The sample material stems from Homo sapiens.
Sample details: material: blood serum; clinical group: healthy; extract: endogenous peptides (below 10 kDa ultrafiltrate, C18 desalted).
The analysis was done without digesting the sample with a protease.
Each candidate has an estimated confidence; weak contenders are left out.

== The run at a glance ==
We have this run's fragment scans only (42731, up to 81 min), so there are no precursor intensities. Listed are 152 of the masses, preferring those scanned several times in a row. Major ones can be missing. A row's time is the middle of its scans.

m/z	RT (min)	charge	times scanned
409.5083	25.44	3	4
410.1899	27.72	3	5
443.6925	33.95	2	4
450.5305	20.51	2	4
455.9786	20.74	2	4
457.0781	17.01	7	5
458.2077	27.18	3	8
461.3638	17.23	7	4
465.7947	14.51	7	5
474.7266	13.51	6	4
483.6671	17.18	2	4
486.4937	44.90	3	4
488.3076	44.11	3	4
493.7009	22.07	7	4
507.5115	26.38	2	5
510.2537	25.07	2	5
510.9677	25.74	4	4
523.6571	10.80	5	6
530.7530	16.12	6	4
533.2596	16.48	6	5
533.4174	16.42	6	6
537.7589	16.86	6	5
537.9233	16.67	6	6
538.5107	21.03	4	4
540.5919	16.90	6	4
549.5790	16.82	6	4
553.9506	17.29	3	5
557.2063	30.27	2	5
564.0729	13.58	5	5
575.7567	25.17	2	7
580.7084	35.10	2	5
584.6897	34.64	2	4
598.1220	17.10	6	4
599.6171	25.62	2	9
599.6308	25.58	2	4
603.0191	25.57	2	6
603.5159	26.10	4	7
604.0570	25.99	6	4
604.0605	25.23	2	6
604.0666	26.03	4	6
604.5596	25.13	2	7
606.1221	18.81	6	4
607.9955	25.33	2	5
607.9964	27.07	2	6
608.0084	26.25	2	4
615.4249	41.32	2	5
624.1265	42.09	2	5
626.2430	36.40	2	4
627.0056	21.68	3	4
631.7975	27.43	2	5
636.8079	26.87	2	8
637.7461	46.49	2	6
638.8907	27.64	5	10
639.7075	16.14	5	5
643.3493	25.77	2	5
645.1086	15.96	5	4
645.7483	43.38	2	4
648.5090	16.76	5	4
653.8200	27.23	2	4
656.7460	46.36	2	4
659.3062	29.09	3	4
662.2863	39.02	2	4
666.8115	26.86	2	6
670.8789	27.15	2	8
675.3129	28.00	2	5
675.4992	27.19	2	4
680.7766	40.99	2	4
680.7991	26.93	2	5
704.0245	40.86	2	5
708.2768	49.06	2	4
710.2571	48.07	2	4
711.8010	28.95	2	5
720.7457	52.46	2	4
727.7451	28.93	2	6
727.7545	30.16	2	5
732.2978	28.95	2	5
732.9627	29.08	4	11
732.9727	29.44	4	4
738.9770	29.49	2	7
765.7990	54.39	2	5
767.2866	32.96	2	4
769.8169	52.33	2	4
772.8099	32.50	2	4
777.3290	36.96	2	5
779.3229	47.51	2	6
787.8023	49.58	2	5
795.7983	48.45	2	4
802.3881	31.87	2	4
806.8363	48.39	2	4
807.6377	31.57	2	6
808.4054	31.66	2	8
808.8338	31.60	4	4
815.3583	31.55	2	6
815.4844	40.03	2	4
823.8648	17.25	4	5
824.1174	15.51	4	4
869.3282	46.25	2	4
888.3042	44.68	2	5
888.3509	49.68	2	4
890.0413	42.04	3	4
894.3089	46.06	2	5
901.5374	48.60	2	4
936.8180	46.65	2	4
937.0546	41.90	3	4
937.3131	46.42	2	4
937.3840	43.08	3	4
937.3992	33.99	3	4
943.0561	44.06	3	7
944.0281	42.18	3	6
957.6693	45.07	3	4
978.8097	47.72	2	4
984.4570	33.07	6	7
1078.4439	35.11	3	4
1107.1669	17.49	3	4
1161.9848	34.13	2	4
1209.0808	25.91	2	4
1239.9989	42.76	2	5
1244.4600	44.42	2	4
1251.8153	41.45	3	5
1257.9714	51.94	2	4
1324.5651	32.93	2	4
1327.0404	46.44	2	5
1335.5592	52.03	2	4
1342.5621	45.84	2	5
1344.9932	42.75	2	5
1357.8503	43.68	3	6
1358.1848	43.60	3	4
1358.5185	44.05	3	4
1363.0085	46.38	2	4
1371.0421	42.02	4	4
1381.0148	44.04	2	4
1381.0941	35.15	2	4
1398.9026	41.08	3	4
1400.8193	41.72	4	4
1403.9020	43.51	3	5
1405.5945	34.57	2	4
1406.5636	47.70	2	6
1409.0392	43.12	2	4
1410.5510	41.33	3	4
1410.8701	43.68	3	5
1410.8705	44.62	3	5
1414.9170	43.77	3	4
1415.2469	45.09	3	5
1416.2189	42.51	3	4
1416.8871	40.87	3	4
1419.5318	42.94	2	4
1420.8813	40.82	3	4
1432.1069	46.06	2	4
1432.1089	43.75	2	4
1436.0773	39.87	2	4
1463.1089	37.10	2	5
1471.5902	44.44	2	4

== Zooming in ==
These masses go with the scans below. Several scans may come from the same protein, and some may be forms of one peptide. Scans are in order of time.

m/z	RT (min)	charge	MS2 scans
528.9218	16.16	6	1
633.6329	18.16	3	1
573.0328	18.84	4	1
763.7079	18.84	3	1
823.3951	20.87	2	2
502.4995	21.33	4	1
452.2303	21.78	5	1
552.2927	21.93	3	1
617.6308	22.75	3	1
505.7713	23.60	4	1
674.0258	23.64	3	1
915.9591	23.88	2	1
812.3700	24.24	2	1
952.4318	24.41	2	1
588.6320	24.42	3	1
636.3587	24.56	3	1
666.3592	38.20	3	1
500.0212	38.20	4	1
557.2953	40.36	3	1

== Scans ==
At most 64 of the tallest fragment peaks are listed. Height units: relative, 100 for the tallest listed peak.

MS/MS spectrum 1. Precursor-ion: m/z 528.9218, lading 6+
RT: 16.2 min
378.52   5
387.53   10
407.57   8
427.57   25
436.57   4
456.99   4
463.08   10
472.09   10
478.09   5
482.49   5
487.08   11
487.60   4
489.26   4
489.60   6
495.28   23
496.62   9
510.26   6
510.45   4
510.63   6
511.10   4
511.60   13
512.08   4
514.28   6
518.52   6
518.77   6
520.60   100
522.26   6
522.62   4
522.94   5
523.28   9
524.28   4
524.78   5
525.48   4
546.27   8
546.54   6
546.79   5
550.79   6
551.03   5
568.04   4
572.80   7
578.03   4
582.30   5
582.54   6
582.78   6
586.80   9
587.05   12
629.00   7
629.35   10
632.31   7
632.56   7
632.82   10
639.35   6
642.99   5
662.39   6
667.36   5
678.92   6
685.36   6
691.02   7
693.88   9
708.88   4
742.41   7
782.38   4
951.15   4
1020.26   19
Leading candidate: not identified

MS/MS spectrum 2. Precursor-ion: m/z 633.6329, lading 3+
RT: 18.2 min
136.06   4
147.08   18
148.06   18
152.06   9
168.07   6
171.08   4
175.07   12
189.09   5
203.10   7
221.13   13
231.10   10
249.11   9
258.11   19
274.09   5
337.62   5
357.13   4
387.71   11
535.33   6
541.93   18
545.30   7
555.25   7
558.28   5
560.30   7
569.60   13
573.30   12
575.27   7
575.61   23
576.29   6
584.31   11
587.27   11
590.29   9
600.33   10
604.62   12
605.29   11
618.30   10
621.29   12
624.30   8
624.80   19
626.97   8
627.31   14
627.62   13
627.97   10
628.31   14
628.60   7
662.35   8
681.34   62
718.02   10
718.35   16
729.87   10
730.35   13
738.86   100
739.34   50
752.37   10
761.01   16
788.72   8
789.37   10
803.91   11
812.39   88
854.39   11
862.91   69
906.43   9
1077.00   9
Leading candidate: SSTFDSEKNESRRNLE (99%)
Source protein: LIM domain and actin-binding protein 1 (LIMA1, Q9UHB6)
Ion assignments: 148.06 (y1), 387.71 (y6++), 573.30 (y9++), 681.34 (y11++), 738.86 (y12++), 812.39 (y13++), 541.93 (y13+++), 862.91 (y14++), 575.61 (y14+++), 906.43 (y15++), 175.07 (b2), 730.35 (y12-NH3++), 854.39 (y14-NH3++), 258.11 (b3-H2O), 147.08 (a2), 171.08 (ST-H2O internal), 189.09 (ST internal)

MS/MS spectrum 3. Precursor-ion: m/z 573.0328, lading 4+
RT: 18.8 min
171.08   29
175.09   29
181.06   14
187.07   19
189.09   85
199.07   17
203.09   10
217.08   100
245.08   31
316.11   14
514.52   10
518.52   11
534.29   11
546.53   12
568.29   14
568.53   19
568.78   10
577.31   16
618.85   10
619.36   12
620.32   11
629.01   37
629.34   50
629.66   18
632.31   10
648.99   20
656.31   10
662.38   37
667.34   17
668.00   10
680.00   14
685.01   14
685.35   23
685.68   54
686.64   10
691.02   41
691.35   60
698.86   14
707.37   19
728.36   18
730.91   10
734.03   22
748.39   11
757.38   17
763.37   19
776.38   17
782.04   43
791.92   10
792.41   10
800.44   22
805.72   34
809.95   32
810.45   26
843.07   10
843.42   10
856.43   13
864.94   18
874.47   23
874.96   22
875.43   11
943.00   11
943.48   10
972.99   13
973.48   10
Leading candidate: SEQSEESVGGRVAERKQVENA (90%)
Source protein: LIM domain and actin-binding protein 1 (LIMA1, Q9UHB6)
Ion assignments: 707.37 (y13++), 800.44 (y15++), 864.94 (y16++), 972.99 (y18++), 648.99 (y18+++), 217.08 (b2), 734.03 (b20+++), 187.07 (y2-NH3), 316.11 (y3-NH3), 698.86 (y13-NH3++), 748.39 (y14-NH3++), 791.92 (y15-NH3++), 199.07 (b2-H2O), 856.43 (b16-H2O++), 189.09 (a2), 568.53 (prec-H2O++++), 568.78 (prec-NH3++++)

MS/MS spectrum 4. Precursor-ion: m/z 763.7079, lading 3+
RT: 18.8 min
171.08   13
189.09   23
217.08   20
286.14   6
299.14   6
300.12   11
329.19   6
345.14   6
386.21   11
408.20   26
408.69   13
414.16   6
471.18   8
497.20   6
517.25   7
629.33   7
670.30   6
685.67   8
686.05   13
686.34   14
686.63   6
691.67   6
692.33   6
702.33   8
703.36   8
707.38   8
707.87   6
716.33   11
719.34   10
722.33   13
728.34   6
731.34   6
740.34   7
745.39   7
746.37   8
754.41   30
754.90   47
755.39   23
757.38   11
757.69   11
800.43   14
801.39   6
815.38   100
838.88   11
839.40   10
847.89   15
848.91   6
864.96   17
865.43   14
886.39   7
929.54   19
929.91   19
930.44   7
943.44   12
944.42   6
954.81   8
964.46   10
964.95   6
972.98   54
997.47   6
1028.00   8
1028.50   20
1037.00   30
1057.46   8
The same neutral mass as scan 3, at another charge and at about the same time. Shared peaks include that scan's b2, y13++, y15++, y16++ and y18++.
Leading candidate: SEQSEESVGGRVAERKQVENA (90%)
Source protein: LIM domain and actin-binding protein 1 (LIMA1, Q9UHB6)
Ion assignments: 707.38 (y13++), 800.43 (y15++), 864.96 (y16++), 972.98 (y18++), 1037.00 (y19++), 217.08 (b2), 345.14 (b3), 801.39 (b15++), 865.43 (b16++), 964.46 (y18-NH3++), 1028.00 (y19-H2O++), 1028.50 (y19-NH3++), 414.16 (b4-H2O), 189.09 (a2), 757.69 (prec-H2O+++)

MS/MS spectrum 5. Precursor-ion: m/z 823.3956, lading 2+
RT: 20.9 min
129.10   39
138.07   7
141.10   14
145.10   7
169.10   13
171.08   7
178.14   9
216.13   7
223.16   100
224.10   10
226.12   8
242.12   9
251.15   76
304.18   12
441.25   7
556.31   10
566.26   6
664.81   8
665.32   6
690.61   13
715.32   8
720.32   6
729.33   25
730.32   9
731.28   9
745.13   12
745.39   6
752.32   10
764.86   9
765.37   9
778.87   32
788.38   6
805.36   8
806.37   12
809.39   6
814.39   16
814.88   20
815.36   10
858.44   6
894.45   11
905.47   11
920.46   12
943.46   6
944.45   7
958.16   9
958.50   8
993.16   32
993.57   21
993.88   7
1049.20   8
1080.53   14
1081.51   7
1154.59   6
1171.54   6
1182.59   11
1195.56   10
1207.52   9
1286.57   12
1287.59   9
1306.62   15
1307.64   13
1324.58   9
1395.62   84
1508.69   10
Leading candidate: HIAEDADRKYEEVA (99%)
Source protein: Tropomyosin alpha-1 chain (TPM1, P09493)
Ion assignments: 894.45 (y7), 1080.53 (y9), 1195.56 (y10), 1324.58 (y11), 1395.62 (y12), 251.15 (b2), 566.26 (b5), 752.32 (b7), 664.81 (b11++), 729.33 (b12++), 778.87 (b13++), 1306.62 (y11-H2O), 304.18 (b3-H2O), 720.32 (b12-H2O++), 223.16 (a2), 814.39 (prec-H2O++), 814.88 (prec-NH3++)

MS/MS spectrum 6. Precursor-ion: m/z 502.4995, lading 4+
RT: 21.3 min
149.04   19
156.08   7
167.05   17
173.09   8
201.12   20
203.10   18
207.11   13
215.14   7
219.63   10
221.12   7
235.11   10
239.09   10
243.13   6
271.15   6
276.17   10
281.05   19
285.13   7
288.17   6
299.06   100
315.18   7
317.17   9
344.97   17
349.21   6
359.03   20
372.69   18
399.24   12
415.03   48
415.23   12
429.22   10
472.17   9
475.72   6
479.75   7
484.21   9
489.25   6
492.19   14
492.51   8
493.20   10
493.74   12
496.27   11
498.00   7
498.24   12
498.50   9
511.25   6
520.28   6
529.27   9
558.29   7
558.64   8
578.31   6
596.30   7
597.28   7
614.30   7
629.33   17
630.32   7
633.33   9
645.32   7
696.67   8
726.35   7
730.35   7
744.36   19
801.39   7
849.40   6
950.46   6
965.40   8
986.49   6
Leading candidate: RNKTEDLEATSEHFKTT (99%)
Source protein: Vesicle-associated membrane protein 8 (VAMP8, Q9BV40)
Ion assignments: 221.12 (y2), 349.21 (y3), 633.33 (y5), 317.17 (y5++), 849.40 (y7), 950.46 (y8), 511.25 (y9++), 271.15 (b2), 399.24 (b3), 629.33 (b5), 315.18 (b5++), 744.36 (b6), 372.69 (b6++), 429.22 (b7++), 986.49 (b8), 493.74 (b8++), 529.27 (b9++), 596.30 (b15+++), 203.10 (y2-H2O), 726.35 (b6-H2O), 614.30 (b11-H2O++), 498.00 (prec-H2O++++), 498.24 (prec-NH3++++)

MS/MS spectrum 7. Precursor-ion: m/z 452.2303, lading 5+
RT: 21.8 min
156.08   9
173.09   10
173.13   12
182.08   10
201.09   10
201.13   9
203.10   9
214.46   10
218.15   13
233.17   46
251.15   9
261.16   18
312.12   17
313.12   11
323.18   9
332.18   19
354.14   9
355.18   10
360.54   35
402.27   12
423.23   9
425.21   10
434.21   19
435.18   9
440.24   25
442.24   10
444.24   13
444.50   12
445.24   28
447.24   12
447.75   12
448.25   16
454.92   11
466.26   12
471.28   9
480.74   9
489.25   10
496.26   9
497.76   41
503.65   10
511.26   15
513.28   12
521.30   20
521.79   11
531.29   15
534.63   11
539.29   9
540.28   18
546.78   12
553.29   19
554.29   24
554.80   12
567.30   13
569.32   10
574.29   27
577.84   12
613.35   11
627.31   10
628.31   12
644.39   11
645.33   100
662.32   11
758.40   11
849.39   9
Relative to scan 6, this peptide measures about 250.15 Da heavier. The peaks in common include that scan's y9++. Moved by the same mass, divided by the ion's charge: scan 6's b2 to 521.30 (b4 here), b6++ to 497.76 (b8++ here), b7++ to 554.29 (b9++ here).
Leading candidate: HLRNKTEDLEATSEHFKTT (90%)
Source protein: Vesicle-associated membrane protein 8 (VAMP8, Q9BV40)
Ion assignments: 425.21 (y7++), 511.26 (y9++), 251.15 (b2), 521.30 (b4), 440.24 (b7++), 497.76 (b8++), 332.18 (b8+++), 554.29 (b9++), 203.10 (y2-H2O), 489.25 (b8-NH3++), 645.33 (b11-H2O++)

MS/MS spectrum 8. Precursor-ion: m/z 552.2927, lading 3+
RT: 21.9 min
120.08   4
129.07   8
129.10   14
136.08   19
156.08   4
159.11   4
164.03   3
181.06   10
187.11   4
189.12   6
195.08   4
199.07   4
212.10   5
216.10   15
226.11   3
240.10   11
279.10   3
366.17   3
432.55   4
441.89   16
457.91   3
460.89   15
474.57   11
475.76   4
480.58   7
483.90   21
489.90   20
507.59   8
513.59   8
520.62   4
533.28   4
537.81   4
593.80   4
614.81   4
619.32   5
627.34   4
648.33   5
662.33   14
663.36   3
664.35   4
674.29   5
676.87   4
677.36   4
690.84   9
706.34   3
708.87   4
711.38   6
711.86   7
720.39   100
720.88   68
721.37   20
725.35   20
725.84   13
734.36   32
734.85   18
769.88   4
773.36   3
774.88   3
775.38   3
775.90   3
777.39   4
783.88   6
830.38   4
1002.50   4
Leading candidate: SQPARLPQASPRPYS (90%)
Source protein: Kalirin (KALRN, O60229)
Ion assignments: 366.17 (y3), 619.32 (y5), 706.34 (y6), 777.39 (y7), 1002.50 (y9), 720.39 (y13++), 216.10 (b2), 627.34 (y11-H2O++), 663.36 (y12-NH3++), 711.38 (y13-H2O++), 711.86 (y13-NH3++), 775.90 (y14-NH3++), 199.07 (b2-NH3), 136.08 (imm. Y)

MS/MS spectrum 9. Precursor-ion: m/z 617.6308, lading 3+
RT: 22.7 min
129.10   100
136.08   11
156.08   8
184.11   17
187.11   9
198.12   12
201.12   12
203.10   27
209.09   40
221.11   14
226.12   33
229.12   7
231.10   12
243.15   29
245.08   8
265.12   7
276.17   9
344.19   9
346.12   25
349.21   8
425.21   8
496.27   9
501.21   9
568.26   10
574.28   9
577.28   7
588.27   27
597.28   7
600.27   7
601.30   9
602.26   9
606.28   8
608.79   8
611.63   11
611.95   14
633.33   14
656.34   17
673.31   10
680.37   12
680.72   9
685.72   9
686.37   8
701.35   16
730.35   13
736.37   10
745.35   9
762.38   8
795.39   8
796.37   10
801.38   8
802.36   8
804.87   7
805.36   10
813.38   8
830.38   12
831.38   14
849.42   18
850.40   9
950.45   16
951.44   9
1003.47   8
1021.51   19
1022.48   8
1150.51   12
Against scan 6, this peptide measures about 156.10 Da lighter. Shared peaks include scan 6's y2, y3, y5 and y8. Moved by the same mass: that scan's b3 to 243.15 (b2 here), b6 to 588.27 (b5 here), b8 to 830.38 (b7 here).
Leading candidate: NKTEDLEATSEHFKTT (99%)
Source protein: Vesicle-associated membrane protein 8 (VAMP8, Q9BV40)
Ion assignments: 221.11 (y2), 349.21 (y3), 496.27 (y4), 633.33 (y5), 762.38 (y6), 849.42 (y7), 425.21 (y7++), 950.45 (y8), 1021.51 (y9), 804.87 (y14++), 243.15 (b2), 344.19 (b3), 588.27 (b5), 701.35 (b6), 830.38 (b7), 203.10 (y2-H2O), 745.35 (y6-NH3), 831.38 (y7-H2O), 1003.47 (y9-H2O), 796.37 (y14-NH3++), 226.12 (b2-NH3), 611.63 (prec-H2O+++), 611.95 (prec-NH3+++), 501.21 (SEHF internal)

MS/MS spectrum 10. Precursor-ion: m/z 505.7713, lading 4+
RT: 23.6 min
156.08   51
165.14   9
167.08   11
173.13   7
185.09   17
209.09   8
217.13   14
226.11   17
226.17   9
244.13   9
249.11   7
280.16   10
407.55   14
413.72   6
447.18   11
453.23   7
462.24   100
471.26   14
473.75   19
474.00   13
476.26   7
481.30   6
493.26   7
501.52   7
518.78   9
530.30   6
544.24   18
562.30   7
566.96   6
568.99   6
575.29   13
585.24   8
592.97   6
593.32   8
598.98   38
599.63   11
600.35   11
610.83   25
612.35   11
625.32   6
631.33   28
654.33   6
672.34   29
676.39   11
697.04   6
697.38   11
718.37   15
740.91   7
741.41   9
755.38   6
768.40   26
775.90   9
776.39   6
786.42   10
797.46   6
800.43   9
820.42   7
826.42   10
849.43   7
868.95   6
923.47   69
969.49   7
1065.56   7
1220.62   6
Leading candidate: KPPFSDKPSIPAGRSLGEH (99%)
Source protein: Lymphocyte cytosolic protein 2 (LCP2, Q13094)
Ion assignments: 156.08 (y1), 755.38 (y7), 826.42 (y8), 413.72 (y8++), 923.47 (y9), 462.24 (y9++), 518.78 (y10++), 562.30 (y11++), 610.83 (y12++), 407.55 (y12+++), 775.90 (y15++), 849.43 (y16++), 598.98 (y17+++), 631.33 (y18+++), 473.75 (y18++++), 672.34 (b6), 800.43 (b7), 453.23 (y9-H2O++), 654.33 (b6-H2O), 501.52 (prec-NH3++++), 167.08 (PS-H2O internal), 185.09 (PS internal), 544.24 (PPFSD internal), 474.00 (y18++++ iso1)

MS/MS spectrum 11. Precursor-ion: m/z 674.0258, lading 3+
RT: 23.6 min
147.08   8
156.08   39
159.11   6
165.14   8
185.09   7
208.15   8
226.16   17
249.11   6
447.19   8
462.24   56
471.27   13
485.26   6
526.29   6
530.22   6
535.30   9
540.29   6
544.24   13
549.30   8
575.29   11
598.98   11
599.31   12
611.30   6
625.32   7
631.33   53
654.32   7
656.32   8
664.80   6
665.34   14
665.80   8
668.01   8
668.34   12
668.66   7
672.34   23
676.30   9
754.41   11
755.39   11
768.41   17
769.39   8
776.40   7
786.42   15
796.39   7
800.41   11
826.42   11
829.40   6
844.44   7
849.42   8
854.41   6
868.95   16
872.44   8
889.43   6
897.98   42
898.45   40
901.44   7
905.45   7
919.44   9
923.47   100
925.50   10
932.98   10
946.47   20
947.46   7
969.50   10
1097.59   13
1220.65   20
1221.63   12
Same neutral mass as scan 10, at another charge and at about the same time. Recurring here: that scan's y1, y7, y8, y9, y9++, y16++, y17+++ and y18+++.
Leading candidate: KPPFSDKPSIPAGRSLGEH (99%)
Source protein: Lymphocyte cytosolic protein 2 (LCP2, Q13094)
Ion assignments: 156.08 (y1), 755.39 (y7), 826.42 (y8), 923.47 (y9), 462.24 (y9++), 1220.65 (y12), 849.42 (y16++), 598.98 (y17+++), 946.47 (y18++), 631.33 (y18+++), 226.16 (b2), 672.34 (b6), 1097.59 (b10), 549.30 (b10++), 905.45 (y9-H2O), 889.43 (y17-NH3++), 208.15 (b2-H2O), 654.32 (b6-H2O), 540.29 (b10-H2O++), 668.01 (prec-H2O+++), 668.34 (prec-NH3+++), 185.09 (PS internal), 447.19 (PFSD internal), 544.24 (PPFSD internal)

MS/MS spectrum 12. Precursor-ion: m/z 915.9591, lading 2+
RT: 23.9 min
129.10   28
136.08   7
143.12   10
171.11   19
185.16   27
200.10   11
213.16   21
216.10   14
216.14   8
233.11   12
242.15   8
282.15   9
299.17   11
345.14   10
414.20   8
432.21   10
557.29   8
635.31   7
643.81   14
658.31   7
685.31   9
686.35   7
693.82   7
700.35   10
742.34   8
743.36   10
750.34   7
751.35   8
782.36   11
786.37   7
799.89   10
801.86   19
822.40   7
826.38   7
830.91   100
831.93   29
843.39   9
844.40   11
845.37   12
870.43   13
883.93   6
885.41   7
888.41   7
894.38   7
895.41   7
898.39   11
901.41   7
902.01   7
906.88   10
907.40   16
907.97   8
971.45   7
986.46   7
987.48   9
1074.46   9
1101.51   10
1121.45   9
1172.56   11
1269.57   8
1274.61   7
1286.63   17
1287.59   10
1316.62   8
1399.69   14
Leading candidate: LVSQETGEKEANIQAVD (90%)
Source protein: STE20-like serine/threonine-protein kinase (SLK, Q9H2G2)
Ion assignments: 233.11 (y2), 432.21 (y4), 1274.61 (y12), 213.16 (b2), 557.29 (b5), 844.40 (b8), 1101.51 (b10), 1172.56 (b11), 1286.63 (b12), 643.81 (b12++), 1399.69 (b13), 700.35 (b13++), 799.89 (b15++), 414.20 (y4-H2O), 693.82 (y13-NH3++), 826.38 (b8-H2O), 1269.57 (b12-NH3), 635.31 (b12-NH3++), 185.16 (a2)

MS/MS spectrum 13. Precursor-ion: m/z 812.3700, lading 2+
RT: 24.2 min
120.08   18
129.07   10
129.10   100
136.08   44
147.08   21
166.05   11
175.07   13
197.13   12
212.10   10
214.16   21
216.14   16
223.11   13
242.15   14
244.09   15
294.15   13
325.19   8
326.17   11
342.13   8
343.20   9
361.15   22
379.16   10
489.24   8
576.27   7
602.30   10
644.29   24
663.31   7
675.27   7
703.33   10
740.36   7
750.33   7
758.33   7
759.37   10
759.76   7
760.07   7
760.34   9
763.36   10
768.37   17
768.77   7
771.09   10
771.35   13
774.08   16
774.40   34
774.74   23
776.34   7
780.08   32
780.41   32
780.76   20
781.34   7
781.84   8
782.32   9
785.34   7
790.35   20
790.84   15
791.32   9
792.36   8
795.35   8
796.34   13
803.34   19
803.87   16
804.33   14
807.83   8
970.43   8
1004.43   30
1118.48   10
Leading candidate: QLTYNPDESSKPNM (99%)
Source protein: Fibrinogen gamma chain (FGG, P02679)
Ion assignments: 361.15 (y3), 489.24 (y4), 576.27 (y5), 663.31 (y6), 792.36 (y7), 1004.43 (y9), 1118.48 (y10), 242.15 (b2), 343.20 (b3), 325.19 (b3-H2O), 326.17 (b3-NH3), 602.30 (b5-H2O), 214.16 (a2), 803.87 (prec-NH3++), 342.13 (PDE internal), 379.16 (TYN internal), 644.29 (PDESSK internal), 136.08 (imm. Y)

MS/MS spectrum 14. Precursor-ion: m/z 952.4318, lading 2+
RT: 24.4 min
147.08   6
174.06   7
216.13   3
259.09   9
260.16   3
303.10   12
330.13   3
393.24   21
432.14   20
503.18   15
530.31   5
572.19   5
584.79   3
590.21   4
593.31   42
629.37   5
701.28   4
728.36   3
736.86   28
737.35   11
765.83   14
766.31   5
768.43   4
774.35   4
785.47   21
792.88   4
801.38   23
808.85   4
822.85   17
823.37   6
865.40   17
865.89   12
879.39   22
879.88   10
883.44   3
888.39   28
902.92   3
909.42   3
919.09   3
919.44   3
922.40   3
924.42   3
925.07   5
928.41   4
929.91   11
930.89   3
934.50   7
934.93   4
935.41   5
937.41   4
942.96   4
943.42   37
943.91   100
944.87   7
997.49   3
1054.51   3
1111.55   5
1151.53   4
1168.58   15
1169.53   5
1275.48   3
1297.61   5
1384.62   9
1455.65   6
Leading candidate: (ac)-MEEASEGGGNDRVRNLQ (99%)
Source protein: Vesicle-associated membrane protein 8 (VAMP8, Q9BV40)
Ion assignments: 147.08 (y1), 260.16 (y2), 629.37 (y5), 785.47 (y6), 593.31 (y11++), 736.86 (y14++), 801.38 (y15++), 865.89 (y16++), 174.06 (b1), 303.10 (b2), 432.14 (b3), 503.18 (b4), 590.21 (b5), 1275.48 (b12), 765.83 (b14++), 822.85 (b15++), 879.39 (b16++), 1111.55 (y10-NH3), 1168.58 (y11-NH3), 584.79 (y11-NH3++), 1297.61 (y12-NH3), 728.36 (y14-NH3++), 943.42 (prec-H2O++), 943.91 (prec-NH3++), 259.09 (EE internal), 330.13 (EEA internal)

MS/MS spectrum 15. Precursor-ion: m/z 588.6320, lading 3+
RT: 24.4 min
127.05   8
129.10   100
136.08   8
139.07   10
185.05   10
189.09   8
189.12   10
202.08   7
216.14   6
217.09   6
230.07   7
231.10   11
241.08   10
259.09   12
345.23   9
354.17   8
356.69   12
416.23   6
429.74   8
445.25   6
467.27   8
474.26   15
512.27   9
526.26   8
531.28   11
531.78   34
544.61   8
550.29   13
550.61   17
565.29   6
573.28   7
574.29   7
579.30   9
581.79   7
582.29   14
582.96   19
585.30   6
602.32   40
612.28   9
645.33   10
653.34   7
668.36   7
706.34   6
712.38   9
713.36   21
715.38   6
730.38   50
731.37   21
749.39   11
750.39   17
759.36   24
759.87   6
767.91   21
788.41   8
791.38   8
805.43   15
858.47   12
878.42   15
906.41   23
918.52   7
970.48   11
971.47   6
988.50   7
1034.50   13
Leading candidate: DNPREFFKQQERVA (99%)
Source protein: Drebrin (DBN1, Q16643)
Ion assignments: 189.12 (y2), 345.23 (y3), 474.26 (y4), 602.32 (y5), 730.38 (y6), 858.47 (y7), 429.74 (y7++), 767.91 (y12++), 512.27 (y12+++), 550.29 (y13+++), 230.07 (b2), 612.28 (b5), 759.36 (b6), 906.41 (b7), 1034.50 (b8), 581.79 (b9++), 585.30 (y5-NH3), 712.38 (y6-H2O), 713.36 (y6-NH3), 356.69 (y6-H2O++), 573.28 (b9-NH3++), 202.08 (a2), 878.42 (a7), 582.96 (prec-NH3+++), 805.43 (PREFFK internal)

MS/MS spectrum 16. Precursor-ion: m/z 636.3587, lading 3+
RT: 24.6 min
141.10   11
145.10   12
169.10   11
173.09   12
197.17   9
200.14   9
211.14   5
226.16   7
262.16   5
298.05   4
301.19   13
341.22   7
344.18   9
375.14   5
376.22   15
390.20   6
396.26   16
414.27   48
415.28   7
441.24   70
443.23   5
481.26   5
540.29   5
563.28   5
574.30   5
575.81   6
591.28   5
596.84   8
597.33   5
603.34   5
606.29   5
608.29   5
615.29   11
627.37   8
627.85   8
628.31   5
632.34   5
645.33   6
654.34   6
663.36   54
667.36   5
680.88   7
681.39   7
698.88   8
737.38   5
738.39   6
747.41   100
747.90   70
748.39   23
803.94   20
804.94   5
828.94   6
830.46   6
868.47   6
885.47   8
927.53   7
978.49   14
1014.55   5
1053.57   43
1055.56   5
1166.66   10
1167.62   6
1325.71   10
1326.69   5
Leading candidate: TAKLPAPSIDRSTKPPLD (90%)
Source protein: Lymphocyte cytosolic protein 2 (LCP2, Q13094)
Ion assignments: 344.18 (y3), 441.24 (y4), 1325.71 (y12), 663.36 (y12++), 698.88 (y13++), 747.41 (y14++), 803.94 (y15++), 173.09 (b2), 301.19 (b3), 414.27 (b4), 396.26 (b4-H2O), 145.10 (a2), 141.10 (PA-CO internal), 169.10 (PA internal), 200.14 (AK internal), 211.14 (LP internal), 226.16 (KP internal)

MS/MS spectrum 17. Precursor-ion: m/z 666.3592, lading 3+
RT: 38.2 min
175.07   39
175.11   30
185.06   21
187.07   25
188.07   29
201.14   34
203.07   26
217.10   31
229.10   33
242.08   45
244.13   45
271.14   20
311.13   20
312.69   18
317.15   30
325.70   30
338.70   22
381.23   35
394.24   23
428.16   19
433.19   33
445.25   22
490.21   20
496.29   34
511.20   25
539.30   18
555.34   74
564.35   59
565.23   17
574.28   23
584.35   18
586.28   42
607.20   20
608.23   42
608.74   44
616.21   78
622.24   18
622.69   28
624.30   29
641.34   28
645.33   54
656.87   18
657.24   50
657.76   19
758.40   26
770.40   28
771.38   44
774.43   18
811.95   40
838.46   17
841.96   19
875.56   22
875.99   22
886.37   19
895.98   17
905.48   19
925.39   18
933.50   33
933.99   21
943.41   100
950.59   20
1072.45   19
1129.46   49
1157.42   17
Leading candidate: MDKDDESLIKYKKTLLG (90%)
Source protein: Rho GDP-dissociation inhibitor 2 (ARHGDIB, P52566)
Ion assignments: 950.59 (y8), 811.95 (y14++), 875.99 (y15++), 933.50 (y16++), 895.98 (b15-H2O++)

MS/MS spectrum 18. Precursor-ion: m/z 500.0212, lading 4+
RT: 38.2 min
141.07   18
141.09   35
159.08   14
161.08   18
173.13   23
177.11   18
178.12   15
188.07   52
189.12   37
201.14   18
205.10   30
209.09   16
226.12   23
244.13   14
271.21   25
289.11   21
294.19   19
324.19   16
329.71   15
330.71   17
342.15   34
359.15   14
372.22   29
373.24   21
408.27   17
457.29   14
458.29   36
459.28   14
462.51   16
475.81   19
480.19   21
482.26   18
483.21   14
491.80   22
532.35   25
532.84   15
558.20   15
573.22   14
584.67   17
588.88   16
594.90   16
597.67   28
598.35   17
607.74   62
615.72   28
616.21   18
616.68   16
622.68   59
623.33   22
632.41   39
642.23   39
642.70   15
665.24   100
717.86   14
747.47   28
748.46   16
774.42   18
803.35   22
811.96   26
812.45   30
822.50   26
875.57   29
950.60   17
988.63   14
Leading candidate: MDKDDESLIKYKKTLLG (99%)
Source protein: Rho GDP-dissociation inhibitor 2 (ARHGDIB, P52566)
Ion assignments: 189.12 (y2), 822.50 (y7), 950.60 (y8), 475.81 (y8++), 532.35 (y9++), 588.88 (y10++), 632.41 (y11++), 811.96 (y14++), 622.68 (y16+++)

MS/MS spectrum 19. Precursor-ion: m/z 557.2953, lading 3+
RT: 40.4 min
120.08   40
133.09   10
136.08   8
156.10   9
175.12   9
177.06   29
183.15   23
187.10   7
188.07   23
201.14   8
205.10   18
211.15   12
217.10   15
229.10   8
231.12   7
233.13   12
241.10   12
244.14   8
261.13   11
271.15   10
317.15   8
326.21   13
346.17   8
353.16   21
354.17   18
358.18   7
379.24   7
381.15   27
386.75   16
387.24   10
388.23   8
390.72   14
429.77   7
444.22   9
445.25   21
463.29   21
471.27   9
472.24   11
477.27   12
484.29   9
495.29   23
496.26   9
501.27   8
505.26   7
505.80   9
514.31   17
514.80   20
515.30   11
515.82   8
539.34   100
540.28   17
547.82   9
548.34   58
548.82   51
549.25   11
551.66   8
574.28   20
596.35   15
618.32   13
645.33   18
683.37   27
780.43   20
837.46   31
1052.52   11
Leading candidate: LPPYFSQGPSNRPPI (99%)
Source protein: Lymphocyte cytosolic protein 2 (LCP2, Q13094)
Ion assignments: 326.21 (y3), 596.35 (y5), 683.37 (y6), 780.43 (y7), 390.72 (y7++), 837.46 (y8), 211.15 (b2), 471.27 (b4), 618.32 (b5), 183.15 (a2), 358.18 (PPY internal), 120.08 (imm. F), 136.08 (imm. Y)

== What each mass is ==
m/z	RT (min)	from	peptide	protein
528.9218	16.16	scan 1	not assigned	-
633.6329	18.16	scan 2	SSTFDSEKNESRRNLE	LIMA1
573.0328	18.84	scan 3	SEQSEESVGGRVAERKQVENA	LIMA1
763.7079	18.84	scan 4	SEQSEESVGGRVAERKQVENA	LIMA1
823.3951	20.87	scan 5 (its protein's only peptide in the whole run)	HIAEDADRKYEEVA	TPM1 (rests on one peptide)
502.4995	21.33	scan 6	RNKTEDLEATSEHFKTT	VAMP8
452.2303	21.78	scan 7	HLRNKTEDLEATSEHFKTT	VAMP8
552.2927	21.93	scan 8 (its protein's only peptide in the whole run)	SQPARLPQASPRPYS	KALRN (rests on one peptide)
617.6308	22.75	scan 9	NKTEDLEATSEHFKTT	VAMP8
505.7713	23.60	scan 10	KPPFSDKPSIPAGRSLGEH	LCP2
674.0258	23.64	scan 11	KPPFSDKPSIPAGRSLGEH	LCP2
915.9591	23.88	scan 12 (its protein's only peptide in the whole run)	LVSQETGEKEANIQAVD	SLK (rests on one peptide)
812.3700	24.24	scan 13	QLTYNPDESSKPNM	FGG
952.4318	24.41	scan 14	(ac)-MEEASEGGGNDRVRNLQ	VAMP8
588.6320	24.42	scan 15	DNPREFFKQQERVA	DBN1
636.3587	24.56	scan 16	TAKLPAPSIDRSTKPPLD	LCP2
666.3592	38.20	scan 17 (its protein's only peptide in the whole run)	MDKDDESLIKYKKTLLG	ARHGDIB (rests on one peptide)
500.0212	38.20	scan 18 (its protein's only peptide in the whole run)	MDKDDESLIKYKKTLLG	ARHGDIB (rests on one peptide)
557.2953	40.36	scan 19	LPPYFSQGPSNRPPI	LCP2

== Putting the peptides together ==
- Scans 2, 3 and 4: 2 peptides of LIM domain and actin-binding protein 1 (LIMA1, Q9UHB6). These scans cover residues 243-258 and 619-639 of its 759 residues.
- Scans 6, 7, 9 and 14: 4 peptides of Vesicle-associated membrane protein 8 (VAMP8, Q9BV40). These scans cover residues 1-17 and 43-61 of its 100 residues.
- Scans 10, 11, 16 and 19: 3 peptides of Lymphocyte cytosolic protein 2 (LCP2, Q13094). These scans cover residues 227-244, 260-278 and 377-391 of its 533 residues.